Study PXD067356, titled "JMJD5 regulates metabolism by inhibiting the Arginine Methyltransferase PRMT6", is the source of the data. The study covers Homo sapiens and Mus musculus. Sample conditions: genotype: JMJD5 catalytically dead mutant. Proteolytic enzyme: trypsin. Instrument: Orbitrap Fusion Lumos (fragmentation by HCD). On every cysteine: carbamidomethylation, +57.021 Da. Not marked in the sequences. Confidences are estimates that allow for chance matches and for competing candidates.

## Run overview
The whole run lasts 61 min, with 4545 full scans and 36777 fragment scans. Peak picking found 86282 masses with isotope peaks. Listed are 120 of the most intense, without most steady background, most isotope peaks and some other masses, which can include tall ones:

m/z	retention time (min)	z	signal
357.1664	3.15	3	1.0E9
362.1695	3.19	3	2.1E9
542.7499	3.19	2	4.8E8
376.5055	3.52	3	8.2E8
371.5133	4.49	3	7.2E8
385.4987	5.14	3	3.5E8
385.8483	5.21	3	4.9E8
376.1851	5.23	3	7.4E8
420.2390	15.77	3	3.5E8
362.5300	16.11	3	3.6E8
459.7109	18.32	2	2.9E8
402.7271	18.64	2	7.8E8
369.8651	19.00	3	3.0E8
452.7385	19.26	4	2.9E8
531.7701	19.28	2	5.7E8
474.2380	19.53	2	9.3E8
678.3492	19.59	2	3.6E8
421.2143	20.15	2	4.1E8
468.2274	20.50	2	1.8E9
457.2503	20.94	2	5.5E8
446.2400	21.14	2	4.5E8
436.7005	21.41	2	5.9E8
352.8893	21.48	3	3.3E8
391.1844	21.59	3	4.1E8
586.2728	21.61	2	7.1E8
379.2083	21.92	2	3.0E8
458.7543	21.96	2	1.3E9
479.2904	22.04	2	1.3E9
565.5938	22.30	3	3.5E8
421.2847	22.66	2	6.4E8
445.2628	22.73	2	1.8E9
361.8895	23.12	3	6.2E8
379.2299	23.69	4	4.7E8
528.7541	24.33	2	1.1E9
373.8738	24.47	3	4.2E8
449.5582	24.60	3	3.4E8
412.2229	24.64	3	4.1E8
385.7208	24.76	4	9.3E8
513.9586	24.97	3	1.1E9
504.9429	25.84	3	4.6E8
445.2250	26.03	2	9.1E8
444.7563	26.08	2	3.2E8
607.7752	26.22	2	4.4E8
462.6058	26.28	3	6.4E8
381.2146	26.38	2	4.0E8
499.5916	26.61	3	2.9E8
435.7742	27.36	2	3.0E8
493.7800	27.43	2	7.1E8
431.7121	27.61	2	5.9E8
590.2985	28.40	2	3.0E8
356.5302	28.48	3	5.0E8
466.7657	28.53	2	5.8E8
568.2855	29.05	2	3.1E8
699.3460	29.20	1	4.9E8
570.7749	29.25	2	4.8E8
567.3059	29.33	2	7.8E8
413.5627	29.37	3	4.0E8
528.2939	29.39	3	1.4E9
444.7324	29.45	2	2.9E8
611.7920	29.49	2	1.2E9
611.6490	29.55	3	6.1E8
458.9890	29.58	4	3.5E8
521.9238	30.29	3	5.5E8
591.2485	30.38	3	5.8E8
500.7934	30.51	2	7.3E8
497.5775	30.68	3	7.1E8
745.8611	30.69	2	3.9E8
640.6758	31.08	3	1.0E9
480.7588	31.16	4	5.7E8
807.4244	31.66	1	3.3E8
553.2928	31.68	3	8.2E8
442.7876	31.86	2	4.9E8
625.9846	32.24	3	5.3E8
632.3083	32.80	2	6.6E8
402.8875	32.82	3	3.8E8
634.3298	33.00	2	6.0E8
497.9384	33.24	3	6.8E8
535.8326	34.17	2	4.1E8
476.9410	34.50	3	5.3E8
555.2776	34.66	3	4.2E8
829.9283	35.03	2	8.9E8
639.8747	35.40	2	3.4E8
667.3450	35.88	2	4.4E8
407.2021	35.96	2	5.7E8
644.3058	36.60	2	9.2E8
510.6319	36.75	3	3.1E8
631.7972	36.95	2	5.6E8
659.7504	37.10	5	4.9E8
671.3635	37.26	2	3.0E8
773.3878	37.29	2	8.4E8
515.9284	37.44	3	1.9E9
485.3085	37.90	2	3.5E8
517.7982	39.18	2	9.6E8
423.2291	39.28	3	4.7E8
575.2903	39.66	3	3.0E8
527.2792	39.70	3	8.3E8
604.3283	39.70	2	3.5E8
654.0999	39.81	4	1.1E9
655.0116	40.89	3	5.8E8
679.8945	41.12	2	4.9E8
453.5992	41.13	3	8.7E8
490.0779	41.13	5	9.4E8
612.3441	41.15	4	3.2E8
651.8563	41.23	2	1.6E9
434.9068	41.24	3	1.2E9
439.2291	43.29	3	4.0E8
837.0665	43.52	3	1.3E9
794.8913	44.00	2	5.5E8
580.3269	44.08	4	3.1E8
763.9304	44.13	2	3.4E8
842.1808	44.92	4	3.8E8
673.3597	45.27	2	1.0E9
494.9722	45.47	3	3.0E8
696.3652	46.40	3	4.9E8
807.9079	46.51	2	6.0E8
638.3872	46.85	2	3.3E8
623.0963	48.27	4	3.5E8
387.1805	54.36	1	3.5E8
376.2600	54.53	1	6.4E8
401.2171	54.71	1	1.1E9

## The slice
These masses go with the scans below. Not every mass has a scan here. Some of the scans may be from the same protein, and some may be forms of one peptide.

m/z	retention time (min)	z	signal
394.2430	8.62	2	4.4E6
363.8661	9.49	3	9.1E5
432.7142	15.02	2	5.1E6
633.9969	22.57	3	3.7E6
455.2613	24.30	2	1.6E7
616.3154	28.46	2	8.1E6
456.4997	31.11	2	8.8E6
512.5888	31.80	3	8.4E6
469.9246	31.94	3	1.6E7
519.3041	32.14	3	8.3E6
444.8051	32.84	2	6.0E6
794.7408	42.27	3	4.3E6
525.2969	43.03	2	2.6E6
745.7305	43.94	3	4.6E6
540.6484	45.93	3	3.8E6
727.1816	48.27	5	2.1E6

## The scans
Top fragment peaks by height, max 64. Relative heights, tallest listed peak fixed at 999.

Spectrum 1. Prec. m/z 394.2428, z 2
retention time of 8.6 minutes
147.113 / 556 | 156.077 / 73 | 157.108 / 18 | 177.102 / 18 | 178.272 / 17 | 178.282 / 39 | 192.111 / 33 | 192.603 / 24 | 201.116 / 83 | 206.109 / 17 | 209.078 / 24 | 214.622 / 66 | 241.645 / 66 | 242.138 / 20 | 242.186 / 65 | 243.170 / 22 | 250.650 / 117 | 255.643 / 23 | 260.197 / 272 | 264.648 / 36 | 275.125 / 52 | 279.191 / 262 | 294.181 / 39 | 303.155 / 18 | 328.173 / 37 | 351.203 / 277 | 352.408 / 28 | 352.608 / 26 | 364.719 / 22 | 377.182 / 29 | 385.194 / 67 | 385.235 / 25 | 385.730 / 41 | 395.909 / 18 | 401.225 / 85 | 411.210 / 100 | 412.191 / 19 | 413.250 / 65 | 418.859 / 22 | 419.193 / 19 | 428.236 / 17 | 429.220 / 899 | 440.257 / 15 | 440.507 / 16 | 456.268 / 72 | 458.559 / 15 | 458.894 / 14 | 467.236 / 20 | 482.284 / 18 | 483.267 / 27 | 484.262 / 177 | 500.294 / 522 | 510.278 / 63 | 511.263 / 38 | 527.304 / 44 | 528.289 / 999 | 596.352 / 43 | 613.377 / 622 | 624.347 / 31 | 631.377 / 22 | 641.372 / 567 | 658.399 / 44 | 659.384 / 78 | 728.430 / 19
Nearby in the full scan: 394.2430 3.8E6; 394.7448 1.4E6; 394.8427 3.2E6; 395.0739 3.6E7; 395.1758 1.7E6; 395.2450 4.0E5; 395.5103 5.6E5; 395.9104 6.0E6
Match: RGNTVLK 98%
Protein: Centrosomal protein 43 (CEP43, O95684)
What each peak is: y1 at 147.113, y2 at 260.197, y6 at 631.377, b3 at 328.173, b4 at 429.220, b5 at 528.289, b5++ at 264.648, b6 at 641.372, y2-H2O at 242.186, y2-NH3 at 243.170, b4-H2O at 411.210, b4-NH3 at 412.191, b4-H2O++ at 206.109, b5-H2O at 510.278, b5-NH3 at 511.263, b5-H2O++ at 255.643, b6-NH3 at 624.347, a4 at 401.225, a5 at 500.294, a6 at 613.377, precursor-H2O++ at 385.235, precursor-NH3++ at 385.730

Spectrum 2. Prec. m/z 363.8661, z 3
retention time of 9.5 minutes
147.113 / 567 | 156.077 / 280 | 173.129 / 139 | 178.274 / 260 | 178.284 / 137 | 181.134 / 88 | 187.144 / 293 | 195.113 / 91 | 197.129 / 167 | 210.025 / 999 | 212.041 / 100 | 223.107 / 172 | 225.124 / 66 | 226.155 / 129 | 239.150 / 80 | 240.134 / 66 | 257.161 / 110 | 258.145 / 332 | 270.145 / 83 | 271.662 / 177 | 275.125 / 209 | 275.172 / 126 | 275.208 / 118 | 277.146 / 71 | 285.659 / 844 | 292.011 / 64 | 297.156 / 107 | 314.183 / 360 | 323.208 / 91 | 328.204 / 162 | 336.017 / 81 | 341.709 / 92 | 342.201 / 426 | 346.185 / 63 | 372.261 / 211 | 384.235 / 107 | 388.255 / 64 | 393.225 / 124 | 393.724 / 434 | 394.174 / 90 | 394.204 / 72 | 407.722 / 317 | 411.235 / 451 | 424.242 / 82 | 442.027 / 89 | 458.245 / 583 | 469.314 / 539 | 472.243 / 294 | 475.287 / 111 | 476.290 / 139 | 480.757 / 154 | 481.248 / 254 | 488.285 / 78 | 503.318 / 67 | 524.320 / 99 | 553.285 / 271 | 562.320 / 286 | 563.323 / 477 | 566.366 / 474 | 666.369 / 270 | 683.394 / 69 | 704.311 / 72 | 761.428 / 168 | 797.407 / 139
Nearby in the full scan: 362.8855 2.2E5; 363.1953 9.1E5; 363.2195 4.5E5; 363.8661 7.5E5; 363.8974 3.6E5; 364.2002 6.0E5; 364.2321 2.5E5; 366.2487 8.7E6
Match: RRQELMEK 98%
Protein: A-kinase anchor protein 8 (AKAP8, O43823)
What each peak is: y1 at 147.113, b4++ at 285.659, b5 at 683.394, b5++ at 342.201, b6++ at 407.722, b7++ at 472.243, y2-H2O at 258.145, b3-NH3 at 424.242, b4-NH3 at 553.285, b4-NH3++ at 277.146, b5-NH3 at 666.369, b6-NH3 at 797.407

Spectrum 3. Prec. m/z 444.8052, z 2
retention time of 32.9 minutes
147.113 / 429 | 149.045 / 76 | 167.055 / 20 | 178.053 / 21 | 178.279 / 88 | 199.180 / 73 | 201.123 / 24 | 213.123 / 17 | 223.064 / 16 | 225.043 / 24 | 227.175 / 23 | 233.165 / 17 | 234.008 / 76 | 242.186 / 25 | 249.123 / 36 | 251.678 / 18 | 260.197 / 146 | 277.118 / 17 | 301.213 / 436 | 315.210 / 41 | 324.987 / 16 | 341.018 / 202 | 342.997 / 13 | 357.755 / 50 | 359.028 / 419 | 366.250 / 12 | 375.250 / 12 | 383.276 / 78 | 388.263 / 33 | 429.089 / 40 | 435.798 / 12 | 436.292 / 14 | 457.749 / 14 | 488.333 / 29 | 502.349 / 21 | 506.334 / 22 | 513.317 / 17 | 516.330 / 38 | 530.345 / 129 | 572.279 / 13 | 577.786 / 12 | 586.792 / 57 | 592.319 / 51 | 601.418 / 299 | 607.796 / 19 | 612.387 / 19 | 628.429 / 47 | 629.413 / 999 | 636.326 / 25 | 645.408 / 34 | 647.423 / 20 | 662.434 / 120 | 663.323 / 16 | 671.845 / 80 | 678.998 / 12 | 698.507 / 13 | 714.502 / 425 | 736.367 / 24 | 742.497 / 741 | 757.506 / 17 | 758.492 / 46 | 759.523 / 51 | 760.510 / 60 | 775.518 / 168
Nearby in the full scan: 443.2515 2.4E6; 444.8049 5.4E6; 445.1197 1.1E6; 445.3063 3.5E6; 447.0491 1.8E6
Match: ILRFVIK 99%
Protein: Ubiquitin carboxyl-terminal hydrolase 9X (USP9X, Q93008) (or a close relative)
What each peak is: y1 at 147.113, y2 at 260.197, y4 at 506.334, y5 at 662.434, y6 at 775.518, y6++ at 388.263, b2 at 227.175, b3 at 383.276, b4 at 530.345, b5 at 629.413, b5++ at 315.210, b6 at 742.497, y2-H2O at 242.186, y5-NH3 at 645.408, y6-NH3 at 758.492, b3-NH3 at 366.250, b4-NH3 at 513.317, b5-NH3 at 612.387, a2 at 199.180, a4 at 502.349, a5 at 601.418, a6 at 714.502, precursor-H2O++ at 435.798, precursor-NH3++ at 436.292, internal LRFV at 516.330

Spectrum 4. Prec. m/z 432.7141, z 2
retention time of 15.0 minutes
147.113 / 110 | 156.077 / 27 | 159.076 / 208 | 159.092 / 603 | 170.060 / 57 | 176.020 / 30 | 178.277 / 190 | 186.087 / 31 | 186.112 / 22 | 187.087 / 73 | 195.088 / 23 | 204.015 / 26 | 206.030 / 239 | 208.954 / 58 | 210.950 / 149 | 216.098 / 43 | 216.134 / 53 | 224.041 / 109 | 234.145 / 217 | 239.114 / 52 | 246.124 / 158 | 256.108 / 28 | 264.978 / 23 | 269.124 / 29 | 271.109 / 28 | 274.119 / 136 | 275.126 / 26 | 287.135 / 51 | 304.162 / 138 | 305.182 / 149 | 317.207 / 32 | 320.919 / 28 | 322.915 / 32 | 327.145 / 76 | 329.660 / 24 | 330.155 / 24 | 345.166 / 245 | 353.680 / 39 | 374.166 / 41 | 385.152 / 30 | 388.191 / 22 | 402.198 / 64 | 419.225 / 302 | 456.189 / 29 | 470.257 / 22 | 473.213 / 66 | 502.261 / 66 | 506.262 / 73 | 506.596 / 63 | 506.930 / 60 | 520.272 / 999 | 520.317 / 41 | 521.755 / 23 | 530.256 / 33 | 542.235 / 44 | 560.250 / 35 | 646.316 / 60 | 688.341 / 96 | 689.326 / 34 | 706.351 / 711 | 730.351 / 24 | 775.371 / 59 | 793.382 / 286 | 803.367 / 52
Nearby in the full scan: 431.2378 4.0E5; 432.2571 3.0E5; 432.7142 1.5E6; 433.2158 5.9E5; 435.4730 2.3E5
Match: ASWTNASK 99%
Protein: Ubiquitin carboxyl-terminal hydrolase 9X (USP9X, Q93008) (or a close relative)
What each peak is: y1 at 147.113, y2 at 234.145, y3 at 305.182, y4 at 419.225, y5 at 520.272, y6 at 706.351, y6++ at 353.680, y7 at 793.382, b2 at 159.076, b5 at 560.250, y2-H2O at 216.134, y4-NH3 at 402.198, y5-H2O at 502.261, y6-H2O at 688.341, y6-NH3 at 689.326, y6-NH3++ at 345.166, y7-H2O at 775.371, y7-H2O++ at 388.191, b3-H2O at 327.145, b5-H2O at 542.235, internal NA at 186.087, internal TN at 216.098, internal SW-CO at 246.124, internal SW-H2O at 256.108, internal TNA-H2O at 269.124, internal SW at 274.119, internal TNA at 287.135, internal TNAS at 374.166, internal WTNA at 473.213, W immonium at 159.092

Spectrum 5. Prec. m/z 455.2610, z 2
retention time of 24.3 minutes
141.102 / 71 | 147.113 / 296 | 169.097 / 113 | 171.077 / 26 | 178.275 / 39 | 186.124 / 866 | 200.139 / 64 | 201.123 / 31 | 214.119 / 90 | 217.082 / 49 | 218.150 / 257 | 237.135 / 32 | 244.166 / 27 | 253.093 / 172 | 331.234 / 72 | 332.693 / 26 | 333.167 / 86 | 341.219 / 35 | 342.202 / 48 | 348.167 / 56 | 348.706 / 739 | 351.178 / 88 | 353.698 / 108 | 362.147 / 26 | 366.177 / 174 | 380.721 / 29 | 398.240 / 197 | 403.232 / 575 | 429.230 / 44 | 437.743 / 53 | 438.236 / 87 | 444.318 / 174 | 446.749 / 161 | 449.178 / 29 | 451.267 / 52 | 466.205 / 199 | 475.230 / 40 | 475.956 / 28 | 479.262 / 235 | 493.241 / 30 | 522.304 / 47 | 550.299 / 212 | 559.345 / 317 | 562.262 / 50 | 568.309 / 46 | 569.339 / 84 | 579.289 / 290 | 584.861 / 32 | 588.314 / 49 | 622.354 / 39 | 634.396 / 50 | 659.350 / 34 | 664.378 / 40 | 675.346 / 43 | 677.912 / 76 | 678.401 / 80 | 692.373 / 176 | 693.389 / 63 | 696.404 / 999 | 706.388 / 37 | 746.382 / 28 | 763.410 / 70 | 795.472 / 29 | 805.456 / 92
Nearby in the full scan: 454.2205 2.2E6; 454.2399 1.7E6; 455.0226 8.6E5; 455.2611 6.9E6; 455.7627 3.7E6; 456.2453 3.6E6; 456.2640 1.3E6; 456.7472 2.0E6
Match: NVHDLLAK 99%
Protein: Ubiquitin carboxyl-terminal hydrolase 9X (USP9X, Q93008) (or a close relative)
What each peak is: y1 at 147.113, y2 at 218.150, y3 at 331.234, y4 at 444.318, y5 at 559.345, y6 at 696.404, y6++ at 348.706, y7 at 795.472, y7++ at 398.240, b2 at 214.119, b3 at 351.178, b4 at 466.205, b5 at 579.289, b6 at 692.373, b7 at 763.410, y2-H2O at 200.139, y2-NH3 at 201.123, y6-H2O at 678.401, b3-H2O at 333.167, b4-NH3 at 449.178, b5-NH3 at 562.262, b6-NH3 at 675.346, b7-NH3 at 746.382, a2 at 186.124, a6 at 664.378, precursor-NH3++ at 446.749, internal VH at 237.135, internal HD at 253.093, internal DLL at 342.202, internal HDL at 366.177, internal HDLL at 479.262

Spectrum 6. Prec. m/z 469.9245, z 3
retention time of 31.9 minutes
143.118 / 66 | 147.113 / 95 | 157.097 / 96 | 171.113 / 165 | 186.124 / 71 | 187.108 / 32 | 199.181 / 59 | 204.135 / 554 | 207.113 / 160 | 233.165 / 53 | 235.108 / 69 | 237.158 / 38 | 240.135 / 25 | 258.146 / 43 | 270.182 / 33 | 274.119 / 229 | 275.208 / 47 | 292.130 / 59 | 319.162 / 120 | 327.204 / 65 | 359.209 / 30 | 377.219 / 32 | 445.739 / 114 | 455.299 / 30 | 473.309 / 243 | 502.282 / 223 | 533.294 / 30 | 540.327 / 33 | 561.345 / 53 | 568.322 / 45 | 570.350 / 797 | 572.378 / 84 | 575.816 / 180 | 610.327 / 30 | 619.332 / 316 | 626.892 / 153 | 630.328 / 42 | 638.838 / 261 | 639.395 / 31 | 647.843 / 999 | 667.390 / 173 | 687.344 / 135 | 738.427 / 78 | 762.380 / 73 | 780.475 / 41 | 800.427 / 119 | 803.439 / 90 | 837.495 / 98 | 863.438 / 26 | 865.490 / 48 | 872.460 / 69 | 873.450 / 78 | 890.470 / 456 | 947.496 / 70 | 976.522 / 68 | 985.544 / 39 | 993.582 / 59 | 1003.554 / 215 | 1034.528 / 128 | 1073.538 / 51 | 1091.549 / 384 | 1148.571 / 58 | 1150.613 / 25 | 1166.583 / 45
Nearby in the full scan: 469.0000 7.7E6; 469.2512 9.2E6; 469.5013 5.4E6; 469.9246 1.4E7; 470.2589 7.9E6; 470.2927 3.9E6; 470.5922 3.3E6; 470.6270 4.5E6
Match: IGSFLSNRTLDGK 99%
Protein: Centrosomal protein 43 (CEP43, O95684)
What each peak is: y1 at 147.113, y2 at 204.135, y3 at 319.162, y5 at 533.294, y7 at 803.439, y8 at 890.470, y8++ at 445.739, y9 at 1003.554, y9++ at 502.282, y10 at 1150.613, y10++ at 575.816, y11++ at 619.332, y12++ at 647.843, b2 at 171.113, b3 at 258.146, b9 at 976.522, y2-H2O at 186.124, y2-NH3 at 187.108, y8-H2O at 872.460, y8-NH3 at 873.450, y9-H2O at 985.544, y11-H2O++ at 610.327, y12-H2O++ at 638.838, b3-H2O at 240.135, a2 at 143.118, internal SF-CO at 207.113, internal SF at 235.108, internal GSF-H2O at 274.119, internal GSF at 292.130

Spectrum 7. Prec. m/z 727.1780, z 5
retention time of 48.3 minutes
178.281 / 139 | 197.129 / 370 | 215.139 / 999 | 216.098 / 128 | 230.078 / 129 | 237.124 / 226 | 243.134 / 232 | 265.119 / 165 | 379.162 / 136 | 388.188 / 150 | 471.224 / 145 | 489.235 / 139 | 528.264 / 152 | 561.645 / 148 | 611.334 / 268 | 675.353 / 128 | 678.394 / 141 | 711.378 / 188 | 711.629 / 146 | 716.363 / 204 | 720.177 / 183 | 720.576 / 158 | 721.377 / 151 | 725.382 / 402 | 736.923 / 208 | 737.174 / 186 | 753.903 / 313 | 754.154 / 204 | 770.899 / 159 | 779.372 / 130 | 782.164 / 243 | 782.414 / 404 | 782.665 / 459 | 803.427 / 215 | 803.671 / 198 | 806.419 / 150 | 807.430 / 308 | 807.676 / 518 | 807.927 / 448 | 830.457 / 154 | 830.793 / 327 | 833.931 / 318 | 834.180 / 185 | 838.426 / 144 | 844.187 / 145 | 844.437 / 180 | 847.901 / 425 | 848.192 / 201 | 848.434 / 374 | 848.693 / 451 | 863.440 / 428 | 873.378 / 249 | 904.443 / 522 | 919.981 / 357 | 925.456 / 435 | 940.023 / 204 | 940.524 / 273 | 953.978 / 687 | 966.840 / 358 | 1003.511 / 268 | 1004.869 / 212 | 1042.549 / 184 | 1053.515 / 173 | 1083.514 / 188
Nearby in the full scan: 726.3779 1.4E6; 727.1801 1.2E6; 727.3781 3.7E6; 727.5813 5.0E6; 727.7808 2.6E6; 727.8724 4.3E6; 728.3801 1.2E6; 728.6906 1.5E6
Match: EIYTNLGPRLQVNQVVIHEDFIQSCFDRLK 90%
Protein: Ubiquitin carboxyl-terminal hydrolase 9X (USP9X, Q93008)
What each peak is: y5 at 678.394, y6 at 838.426, y7 at 925.456, y8 at 1053.515, y12++ at 779.372, y13++ at 847.901, y14++ at 904.443, y15++ at 953.978, y16++ at 1003.511, y21+++ at 863.440, y24+++ at 966.840, y26+++ at 1042.549, b2 at 243.134, b3-H2O at 388.188, b4-H2O at 489.235, b6-H2O at 716.363, a2 at 215.139, internal YTN at 379.162

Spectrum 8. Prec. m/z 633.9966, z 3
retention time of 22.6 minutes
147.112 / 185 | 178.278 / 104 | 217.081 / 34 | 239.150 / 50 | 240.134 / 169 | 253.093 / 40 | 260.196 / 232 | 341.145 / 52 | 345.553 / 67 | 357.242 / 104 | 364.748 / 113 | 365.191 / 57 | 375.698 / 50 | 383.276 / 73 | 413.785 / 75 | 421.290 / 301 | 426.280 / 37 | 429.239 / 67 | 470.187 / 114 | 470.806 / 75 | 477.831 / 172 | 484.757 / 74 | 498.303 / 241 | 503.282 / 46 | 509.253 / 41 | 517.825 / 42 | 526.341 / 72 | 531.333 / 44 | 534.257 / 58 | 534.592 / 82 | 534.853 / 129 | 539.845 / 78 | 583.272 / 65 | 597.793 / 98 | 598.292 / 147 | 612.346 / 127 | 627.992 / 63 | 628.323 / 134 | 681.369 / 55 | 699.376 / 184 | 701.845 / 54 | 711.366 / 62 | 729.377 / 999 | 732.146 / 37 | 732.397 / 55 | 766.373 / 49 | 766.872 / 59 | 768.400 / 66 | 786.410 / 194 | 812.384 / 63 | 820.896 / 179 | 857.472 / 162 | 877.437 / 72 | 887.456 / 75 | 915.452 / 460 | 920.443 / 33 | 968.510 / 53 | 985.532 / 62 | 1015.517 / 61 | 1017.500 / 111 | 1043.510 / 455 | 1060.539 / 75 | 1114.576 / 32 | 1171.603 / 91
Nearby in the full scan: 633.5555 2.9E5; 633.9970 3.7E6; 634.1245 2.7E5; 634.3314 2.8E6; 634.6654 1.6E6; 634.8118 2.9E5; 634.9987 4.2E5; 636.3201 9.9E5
Match: RIIDNSSEQKPENELK 99%
Protein: Probable JmjC domain-containing histone demethylation protein 2C (JMJD1C, Q15652)
What each peak is: y1 at 147.112, y2 at 260.196, y4 at 503.282, y6 at 729.377, y6++ at 365.191, y7 at 857.472, y7++ at 429.239, y8 at 985.532, y9 at 1114.576, y12++ at 701.845, b3 at 383.276, b4 at 498.303, b5 at 612.346, b6 at 699.376, b7 at 786.410, b8 at 915.452, b9 at 1043.510, b10 at 1171.603, b14++ at 820.896, b15++ at 877.437, y6-H2O at 711.366, y8-NH3 at 968.510, y8-NH3++ at 484.757, b6-H2O at 681.369, b7-H2O at 768.400, b14-NH3++ at 812.384, a8 at 887.456, a9 at 1015.517, precursor-H2O+++ at 627.992, precursor-NH3+++ at 628.323, internal SE at 217.081, internal PEN at 341.145, internal PENE at 470.187, internal PENEL at 583.272

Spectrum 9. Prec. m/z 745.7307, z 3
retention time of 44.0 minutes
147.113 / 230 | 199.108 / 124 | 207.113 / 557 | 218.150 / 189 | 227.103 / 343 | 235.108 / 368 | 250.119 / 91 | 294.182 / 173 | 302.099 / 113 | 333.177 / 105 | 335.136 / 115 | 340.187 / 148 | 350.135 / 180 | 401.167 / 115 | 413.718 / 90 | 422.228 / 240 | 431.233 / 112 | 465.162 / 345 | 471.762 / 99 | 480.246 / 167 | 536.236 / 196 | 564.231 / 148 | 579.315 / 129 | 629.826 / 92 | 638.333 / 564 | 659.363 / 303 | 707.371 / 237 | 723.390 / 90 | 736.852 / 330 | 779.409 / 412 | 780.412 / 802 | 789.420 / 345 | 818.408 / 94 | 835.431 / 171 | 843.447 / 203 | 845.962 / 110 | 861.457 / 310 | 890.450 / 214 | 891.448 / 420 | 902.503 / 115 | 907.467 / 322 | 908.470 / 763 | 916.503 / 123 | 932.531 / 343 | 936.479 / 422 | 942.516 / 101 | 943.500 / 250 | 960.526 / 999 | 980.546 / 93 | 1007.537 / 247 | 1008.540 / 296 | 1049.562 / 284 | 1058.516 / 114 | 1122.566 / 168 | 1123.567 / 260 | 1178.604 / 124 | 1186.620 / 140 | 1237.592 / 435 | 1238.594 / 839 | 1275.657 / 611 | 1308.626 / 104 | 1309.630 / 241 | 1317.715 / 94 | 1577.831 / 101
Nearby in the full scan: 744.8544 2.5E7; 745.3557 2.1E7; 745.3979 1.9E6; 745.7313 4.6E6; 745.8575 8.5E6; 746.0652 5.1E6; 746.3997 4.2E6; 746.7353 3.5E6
Match: QQYRALTVPELTQQVFDAK 99%
Protein: Tubulin beta chain (TUBB, P07437)
What each peak is: y1 at 147.113, y2 at 218.150, y3 at 333.177, y4 at 480.246, y5 at 579.315, y6 at 707.371, y7 at 835.431, y8 at 936.479, y9 at 1049.562, y10 at 1178.604, y11 at 1275.657, y11++ at 638.333, b7 at 861.457, b7++ at 431.233, b8 at 960.526, b10 at 1186.620, y7-NH3 at 818.408, b7-H2O at 843.447, b7-H2O++ at 422.228, b8-H2O at 942.516, b8-NH3 at 943.500, b8-H2O++ at 471.762, a8 at 932.531, internal PEL at 340.187

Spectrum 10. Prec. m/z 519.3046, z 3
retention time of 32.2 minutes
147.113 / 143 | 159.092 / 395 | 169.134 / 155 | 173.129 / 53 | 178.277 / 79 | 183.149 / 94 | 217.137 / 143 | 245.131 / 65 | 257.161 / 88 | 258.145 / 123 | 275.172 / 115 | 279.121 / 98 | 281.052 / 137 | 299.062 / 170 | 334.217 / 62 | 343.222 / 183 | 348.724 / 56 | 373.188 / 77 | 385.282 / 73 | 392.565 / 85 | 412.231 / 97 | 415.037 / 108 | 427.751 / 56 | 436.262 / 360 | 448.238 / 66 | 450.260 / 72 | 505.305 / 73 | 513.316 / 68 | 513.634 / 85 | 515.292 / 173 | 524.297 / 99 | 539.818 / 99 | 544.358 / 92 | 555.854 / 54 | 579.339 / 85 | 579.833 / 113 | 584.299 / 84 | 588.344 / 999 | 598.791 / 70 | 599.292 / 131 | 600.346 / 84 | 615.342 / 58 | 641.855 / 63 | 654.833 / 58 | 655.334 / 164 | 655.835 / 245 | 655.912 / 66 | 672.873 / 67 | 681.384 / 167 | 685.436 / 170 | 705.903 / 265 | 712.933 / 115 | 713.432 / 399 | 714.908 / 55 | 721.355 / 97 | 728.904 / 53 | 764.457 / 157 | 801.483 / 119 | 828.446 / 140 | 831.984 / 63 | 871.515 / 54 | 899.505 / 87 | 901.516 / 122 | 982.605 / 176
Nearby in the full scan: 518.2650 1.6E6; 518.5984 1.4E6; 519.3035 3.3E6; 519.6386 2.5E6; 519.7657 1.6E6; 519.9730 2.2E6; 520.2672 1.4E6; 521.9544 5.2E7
Match: MNSIKPDLIQLRK 90%
Protein: Phosphatidylinositol 3-kinase regulatory subunit gamma (PIK3R3, Q92569) (or a close relative)
What each peak is: y1 at 147.113, y4 at 544.358, y8 at 982.605, y9++ at 555.854, y11++ at 655.912, y12++ at 712.933, precursor-NH3+++ at 513.634

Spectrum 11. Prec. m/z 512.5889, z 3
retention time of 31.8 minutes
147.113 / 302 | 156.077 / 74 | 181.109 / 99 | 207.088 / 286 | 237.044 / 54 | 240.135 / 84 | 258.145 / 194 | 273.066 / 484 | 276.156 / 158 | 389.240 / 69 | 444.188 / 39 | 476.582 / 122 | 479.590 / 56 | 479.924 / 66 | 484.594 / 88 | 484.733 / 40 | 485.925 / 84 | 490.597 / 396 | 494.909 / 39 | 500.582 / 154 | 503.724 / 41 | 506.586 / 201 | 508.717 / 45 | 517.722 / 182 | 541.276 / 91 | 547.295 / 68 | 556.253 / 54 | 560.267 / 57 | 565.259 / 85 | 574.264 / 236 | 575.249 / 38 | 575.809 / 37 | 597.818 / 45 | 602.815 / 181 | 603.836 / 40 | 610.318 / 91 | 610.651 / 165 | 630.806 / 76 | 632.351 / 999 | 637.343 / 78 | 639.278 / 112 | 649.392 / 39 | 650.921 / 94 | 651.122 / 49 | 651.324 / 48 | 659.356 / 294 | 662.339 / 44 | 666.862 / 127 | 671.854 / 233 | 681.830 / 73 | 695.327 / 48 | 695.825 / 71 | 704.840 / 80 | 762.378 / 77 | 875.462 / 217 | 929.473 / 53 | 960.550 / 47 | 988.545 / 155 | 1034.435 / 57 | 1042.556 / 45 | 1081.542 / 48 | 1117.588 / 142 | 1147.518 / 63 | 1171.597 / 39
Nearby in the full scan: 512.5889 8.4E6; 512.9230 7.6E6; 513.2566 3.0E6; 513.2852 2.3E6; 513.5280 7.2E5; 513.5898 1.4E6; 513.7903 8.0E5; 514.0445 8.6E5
Match: (+42.01)-EDNCIRGFILEK 60%
Protein: Glutaryl-CoA dehydrogenase, mitochondrial (Gcdh, Q60759, Mus musculus), if the peptide is right
What each peak is: y1 at 147.113, y2 at 276.156, y3 at 389.240, y5 at 649.392, b7++ at 444.188, b8 at 1034.435, b8++ at 517.722, b9 at 1147.518, b9++ at 574.264, b10++ at 630.806, b11++ at 695.327, y2-H2O at 258.145, b8-H2O++ at 508.717, b9-H2O++ at 565.259, precursor-H2O+++ at 506.586, b11++ isotope at 695.825

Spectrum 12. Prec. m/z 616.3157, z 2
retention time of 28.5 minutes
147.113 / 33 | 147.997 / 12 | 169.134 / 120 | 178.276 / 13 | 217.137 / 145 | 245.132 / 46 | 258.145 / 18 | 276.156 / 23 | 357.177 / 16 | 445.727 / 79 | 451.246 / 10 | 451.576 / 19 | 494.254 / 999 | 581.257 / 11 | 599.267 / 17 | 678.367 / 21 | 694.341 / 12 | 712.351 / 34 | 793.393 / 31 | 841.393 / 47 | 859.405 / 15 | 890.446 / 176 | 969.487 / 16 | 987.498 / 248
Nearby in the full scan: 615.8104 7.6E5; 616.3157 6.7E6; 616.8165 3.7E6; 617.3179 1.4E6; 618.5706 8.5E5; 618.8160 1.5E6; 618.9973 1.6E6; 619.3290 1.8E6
Match: LMPPDSTTIEK 99%
Protein: Ubiquitin carboxyl-terminal hydrolase 9X (USP9X, Q93008)
What each peak is: y1 at 147.113, y2 at 276.156, y6 at 678.367, y7 at 793.393, y8 at 890.446, y8++ at 445.727, y9 at 987.498, y9++ at 494.254, b2 at 245.132, y2-H2O at 258.145, y9-H2O at 969.487, a2 at 217.137, internal PPDSTT at 599.267

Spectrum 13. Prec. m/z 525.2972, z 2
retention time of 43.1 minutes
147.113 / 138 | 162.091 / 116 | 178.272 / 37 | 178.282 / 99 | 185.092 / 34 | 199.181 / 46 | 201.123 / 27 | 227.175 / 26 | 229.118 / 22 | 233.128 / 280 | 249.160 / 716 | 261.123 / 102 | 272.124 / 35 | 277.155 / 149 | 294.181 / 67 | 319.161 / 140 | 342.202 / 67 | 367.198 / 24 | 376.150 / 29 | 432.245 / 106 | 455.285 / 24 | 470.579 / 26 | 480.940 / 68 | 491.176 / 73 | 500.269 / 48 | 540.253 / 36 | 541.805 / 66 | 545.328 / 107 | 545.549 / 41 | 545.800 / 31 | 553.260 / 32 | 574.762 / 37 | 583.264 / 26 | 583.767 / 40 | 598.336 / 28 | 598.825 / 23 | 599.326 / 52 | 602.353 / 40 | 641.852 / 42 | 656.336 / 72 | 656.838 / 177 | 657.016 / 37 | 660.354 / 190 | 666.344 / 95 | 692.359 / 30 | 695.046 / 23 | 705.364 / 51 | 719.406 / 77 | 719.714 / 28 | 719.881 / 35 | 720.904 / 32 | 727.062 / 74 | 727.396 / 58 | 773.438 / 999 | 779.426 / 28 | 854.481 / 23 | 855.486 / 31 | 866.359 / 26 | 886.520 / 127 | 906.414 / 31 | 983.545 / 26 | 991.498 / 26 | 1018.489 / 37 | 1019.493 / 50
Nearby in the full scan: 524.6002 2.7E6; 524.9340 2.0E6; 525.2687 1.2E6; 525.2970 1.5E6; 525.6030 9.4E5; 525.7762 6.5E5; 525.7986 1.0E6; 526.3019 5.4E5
Match: YILDIIGDK 99%
Protein: Probable JmjC domain-containing histone demethylation protein 2C (JMJD1C, Q15652)
What each peak is: y1 at 147.113, y3 at 319.161, y4 at 432.245, y5 at 545.328, y6 at 660.354, y7 at 773.438, y8 at 886.520, b2 at 277.155, a2 at 249.160, internal IL-CO at 199.181, internal LD-CO at 201.123, internal IL at 227.175, internal LD at 229.118, internal ILD at 342.202, internal ILDI at 455.285

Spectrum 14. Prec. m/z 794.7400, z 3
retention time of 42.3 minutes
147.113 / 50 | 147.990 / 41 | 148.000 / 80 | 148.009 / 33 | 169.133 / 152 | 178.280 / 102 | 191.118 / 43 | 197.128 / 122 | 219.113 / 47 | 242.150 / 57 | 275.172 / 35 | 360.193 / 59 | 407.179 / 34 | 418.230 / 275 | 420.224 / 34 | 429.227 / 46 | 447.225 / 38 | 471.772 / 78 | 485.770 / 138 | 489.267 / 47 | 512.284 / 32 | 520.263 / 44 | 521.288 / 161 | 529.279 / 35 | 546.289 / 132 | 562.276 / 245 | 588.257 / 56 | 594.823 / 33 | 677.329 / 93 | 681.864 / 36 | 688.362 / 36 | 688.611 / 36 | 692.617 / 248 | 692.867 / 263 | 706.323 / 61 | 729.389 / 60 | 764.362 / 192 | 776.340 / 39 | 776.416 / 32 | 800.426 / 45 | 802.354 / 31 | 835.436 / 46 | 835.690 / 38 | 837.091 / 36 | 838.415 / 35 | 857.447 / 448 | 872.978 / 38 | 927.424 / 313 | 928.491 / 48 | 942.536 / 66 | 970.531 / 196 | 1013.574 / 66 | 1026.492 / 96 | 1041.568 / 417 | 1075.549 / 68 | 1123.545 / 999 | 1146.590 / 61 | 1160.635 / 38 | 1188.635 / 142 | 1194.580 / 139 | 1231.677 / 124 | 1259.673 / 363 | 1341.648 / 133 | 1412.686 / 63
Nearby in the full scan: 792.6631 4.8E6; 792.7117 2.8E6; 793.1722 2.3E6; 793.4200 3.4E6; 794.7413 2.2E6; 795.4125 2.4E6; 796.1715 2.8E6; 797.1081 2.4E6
Match: LRVGSTDAGIAFAPVYSMGAPSSK 99%
Protein: Probable JmjC domain-containing histone demethylation protein 2C (JMJD1C, Q15652)
What each peak is: y1 at 147.113, y4 at 418.230, y5 at 489.267, y6 at 546.289, y7 at 677.329, y8 at 764.362, y9 at 927.424, y10 at 1026.492, y11 at 1123.545, y11++ at 562.276, y12 at 1194.580, y13 at 1341.648, y14 at 1412.686, b7 at 729.389, b8 at 800.426, b9 at 857.447, b9++ at 429.227, b10 at 970.531, b10++ at 485.770, b11 at 1041.568, b11++ at 521.288, b12 at 1188.635, b12++ at 594.823, b13 at 1259.673, b9-H2O++ at 420.224, b11-H2O++ at 512.284, a10 at 942.536, a11 at 1013.574, a12 at 1160.635, a13 at 1231.677, internal PV-CO at 169.133, internal AF-CO at 191.118, internal PV at 197.128, internal AF at 219.113, internal AGI at 242.150, internal PVY at 360.193, internal PVYS at 447.225

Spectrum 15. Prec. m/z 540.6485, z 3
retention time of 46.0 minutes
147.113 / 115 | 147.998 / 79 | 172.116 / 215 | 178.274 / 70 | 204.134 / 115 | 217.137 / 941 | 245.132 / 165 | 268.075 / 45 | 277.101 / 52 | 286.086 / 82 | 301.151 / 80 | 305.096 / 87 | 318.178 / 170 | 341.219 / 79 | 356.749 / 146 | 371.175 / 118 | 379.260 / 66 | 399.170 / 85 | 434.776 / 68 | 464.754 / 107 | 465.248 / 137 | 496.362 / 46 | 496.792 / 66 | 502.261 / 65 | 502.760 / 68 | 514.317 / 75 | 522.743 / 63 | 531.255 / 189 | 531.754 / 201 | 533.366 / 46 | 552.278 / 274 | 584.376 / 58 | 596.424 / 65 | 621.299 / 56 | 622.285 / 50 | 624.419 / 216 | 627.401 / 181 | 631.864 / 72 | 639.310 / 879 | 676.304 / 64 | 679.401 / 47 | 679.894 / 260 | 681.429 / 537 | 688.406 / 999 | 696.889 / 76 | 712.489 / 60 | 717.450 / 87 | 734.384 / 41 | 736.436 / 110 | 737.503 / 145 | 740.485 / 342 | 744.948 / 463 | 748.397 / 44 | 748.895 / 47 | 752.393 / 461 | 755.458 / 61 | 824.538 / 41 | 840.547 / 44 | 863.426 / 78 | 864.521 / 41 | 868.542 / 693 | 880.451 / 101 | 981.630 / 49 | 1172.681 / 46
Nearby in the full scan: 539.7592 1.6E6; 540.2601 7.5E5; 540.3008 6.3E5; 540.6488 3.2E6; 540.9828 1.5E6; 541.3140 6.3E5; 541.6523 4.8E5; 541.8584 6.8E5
Match: MILRLLQISSFNGK 99%
Protein: Ubiquitin carboxyl-terminal hydrolase 9X (USP9X, Q93008) (or a close relative)
What each peak is: y1 at 147.113, y2 at 204.134, y3 at 318.178, y4 at 465.248, y5 at 552.278, y6 at 639.310, y7 at 752.393, y8 at 880.451, y11++ at 631.864, y12++ at 688.406, y13++ at 744.948, b2 at 245.132, b4 at 514.317, b5 at 627.401, b6 at 740.485, b7 at 868.542, b7++ at 434.776, b8 at 981.630, y3-NH3 at 301.151, y6-H2O at 621.299, y6-NH3 at 622.285, y7-H2O at 734.384, y8-NH3 at 863.426, y12-H2O++ at 679.401, y12-NH3++ at 679.894, y13-NH3++ at 736.436, a2 at 217.137, a6 at 712.489, a7 at 840.547, internal ILRL at 496.362

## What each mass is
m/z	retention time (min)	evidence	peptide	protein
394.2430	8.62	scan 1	RGNTVLK	CEP43
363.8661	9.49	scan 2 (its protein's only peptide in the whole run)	RRQELMEK	AKAP8 (rests on one peptide)
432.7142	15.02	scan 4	ASWTNASK	USP9X (or a close relative)
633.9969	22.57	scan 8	RIIDNSSEQKPENELK	JMJD1C
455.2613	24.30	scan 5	NVHDLLAK	USP9X (or a close relative)
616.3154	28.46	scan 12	LMPPDSTTIEK	USP9X
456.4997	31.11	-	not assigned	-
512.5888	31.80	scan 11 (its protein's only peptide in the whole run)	(+42.01)-EDNCIRGFILEK (uncertain)	Gcdh, if the peptide is right (rests on one peptide)
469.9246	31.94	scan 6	IGSFLSNRTLDGK	CEP43
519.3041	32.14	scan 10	MNSIKPDLIQLRK	PIK3R3 (or a close relative)
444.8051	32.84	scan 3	ILRFVIK	USP9X (or a close relative)
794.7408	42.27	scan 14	LRVGSTDAGIAFAPVYSMGAPSSK	JMJD1C
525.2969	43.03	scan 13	YILDIIGDK	JMJD1C
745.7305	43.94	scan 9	QQYRALTVPELTQQVFDAK	TUBB
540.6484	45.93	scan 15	MILRLLQISSFNGK	USP9X (or a close relative)
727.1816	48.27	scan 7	EIYTNLGPRLQVNQVVIHEDFIQSCFDRLK	USP9X

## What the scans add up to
- Scans 1 and 6: 2 peptides of Centrosomal protein 43 (CEP43, O95684). These scans cover residues 226-238 and 309-315 of its 399 residues.
- Scans 3, 4, 5, 7, 12 and 15: 6 peptides of Ubiquitin carboxyl-terminal hydrolase 9X (USP9X, Q93008). These scans cover residues 338-351, 416-422, 448-455, 474-481, 795-824 and 1046-1056 of its 2554 residues. 4 of the peptides could also come from a close relative.
- Scans 8, 13 and 14: 3 peptides of Probable JmjC domain-containing histone demethylation protein 2C (JMJD1C, Q15652). These scans cover residues 387-402, 1804-1812 and 2077-2100 of its 2540 residues.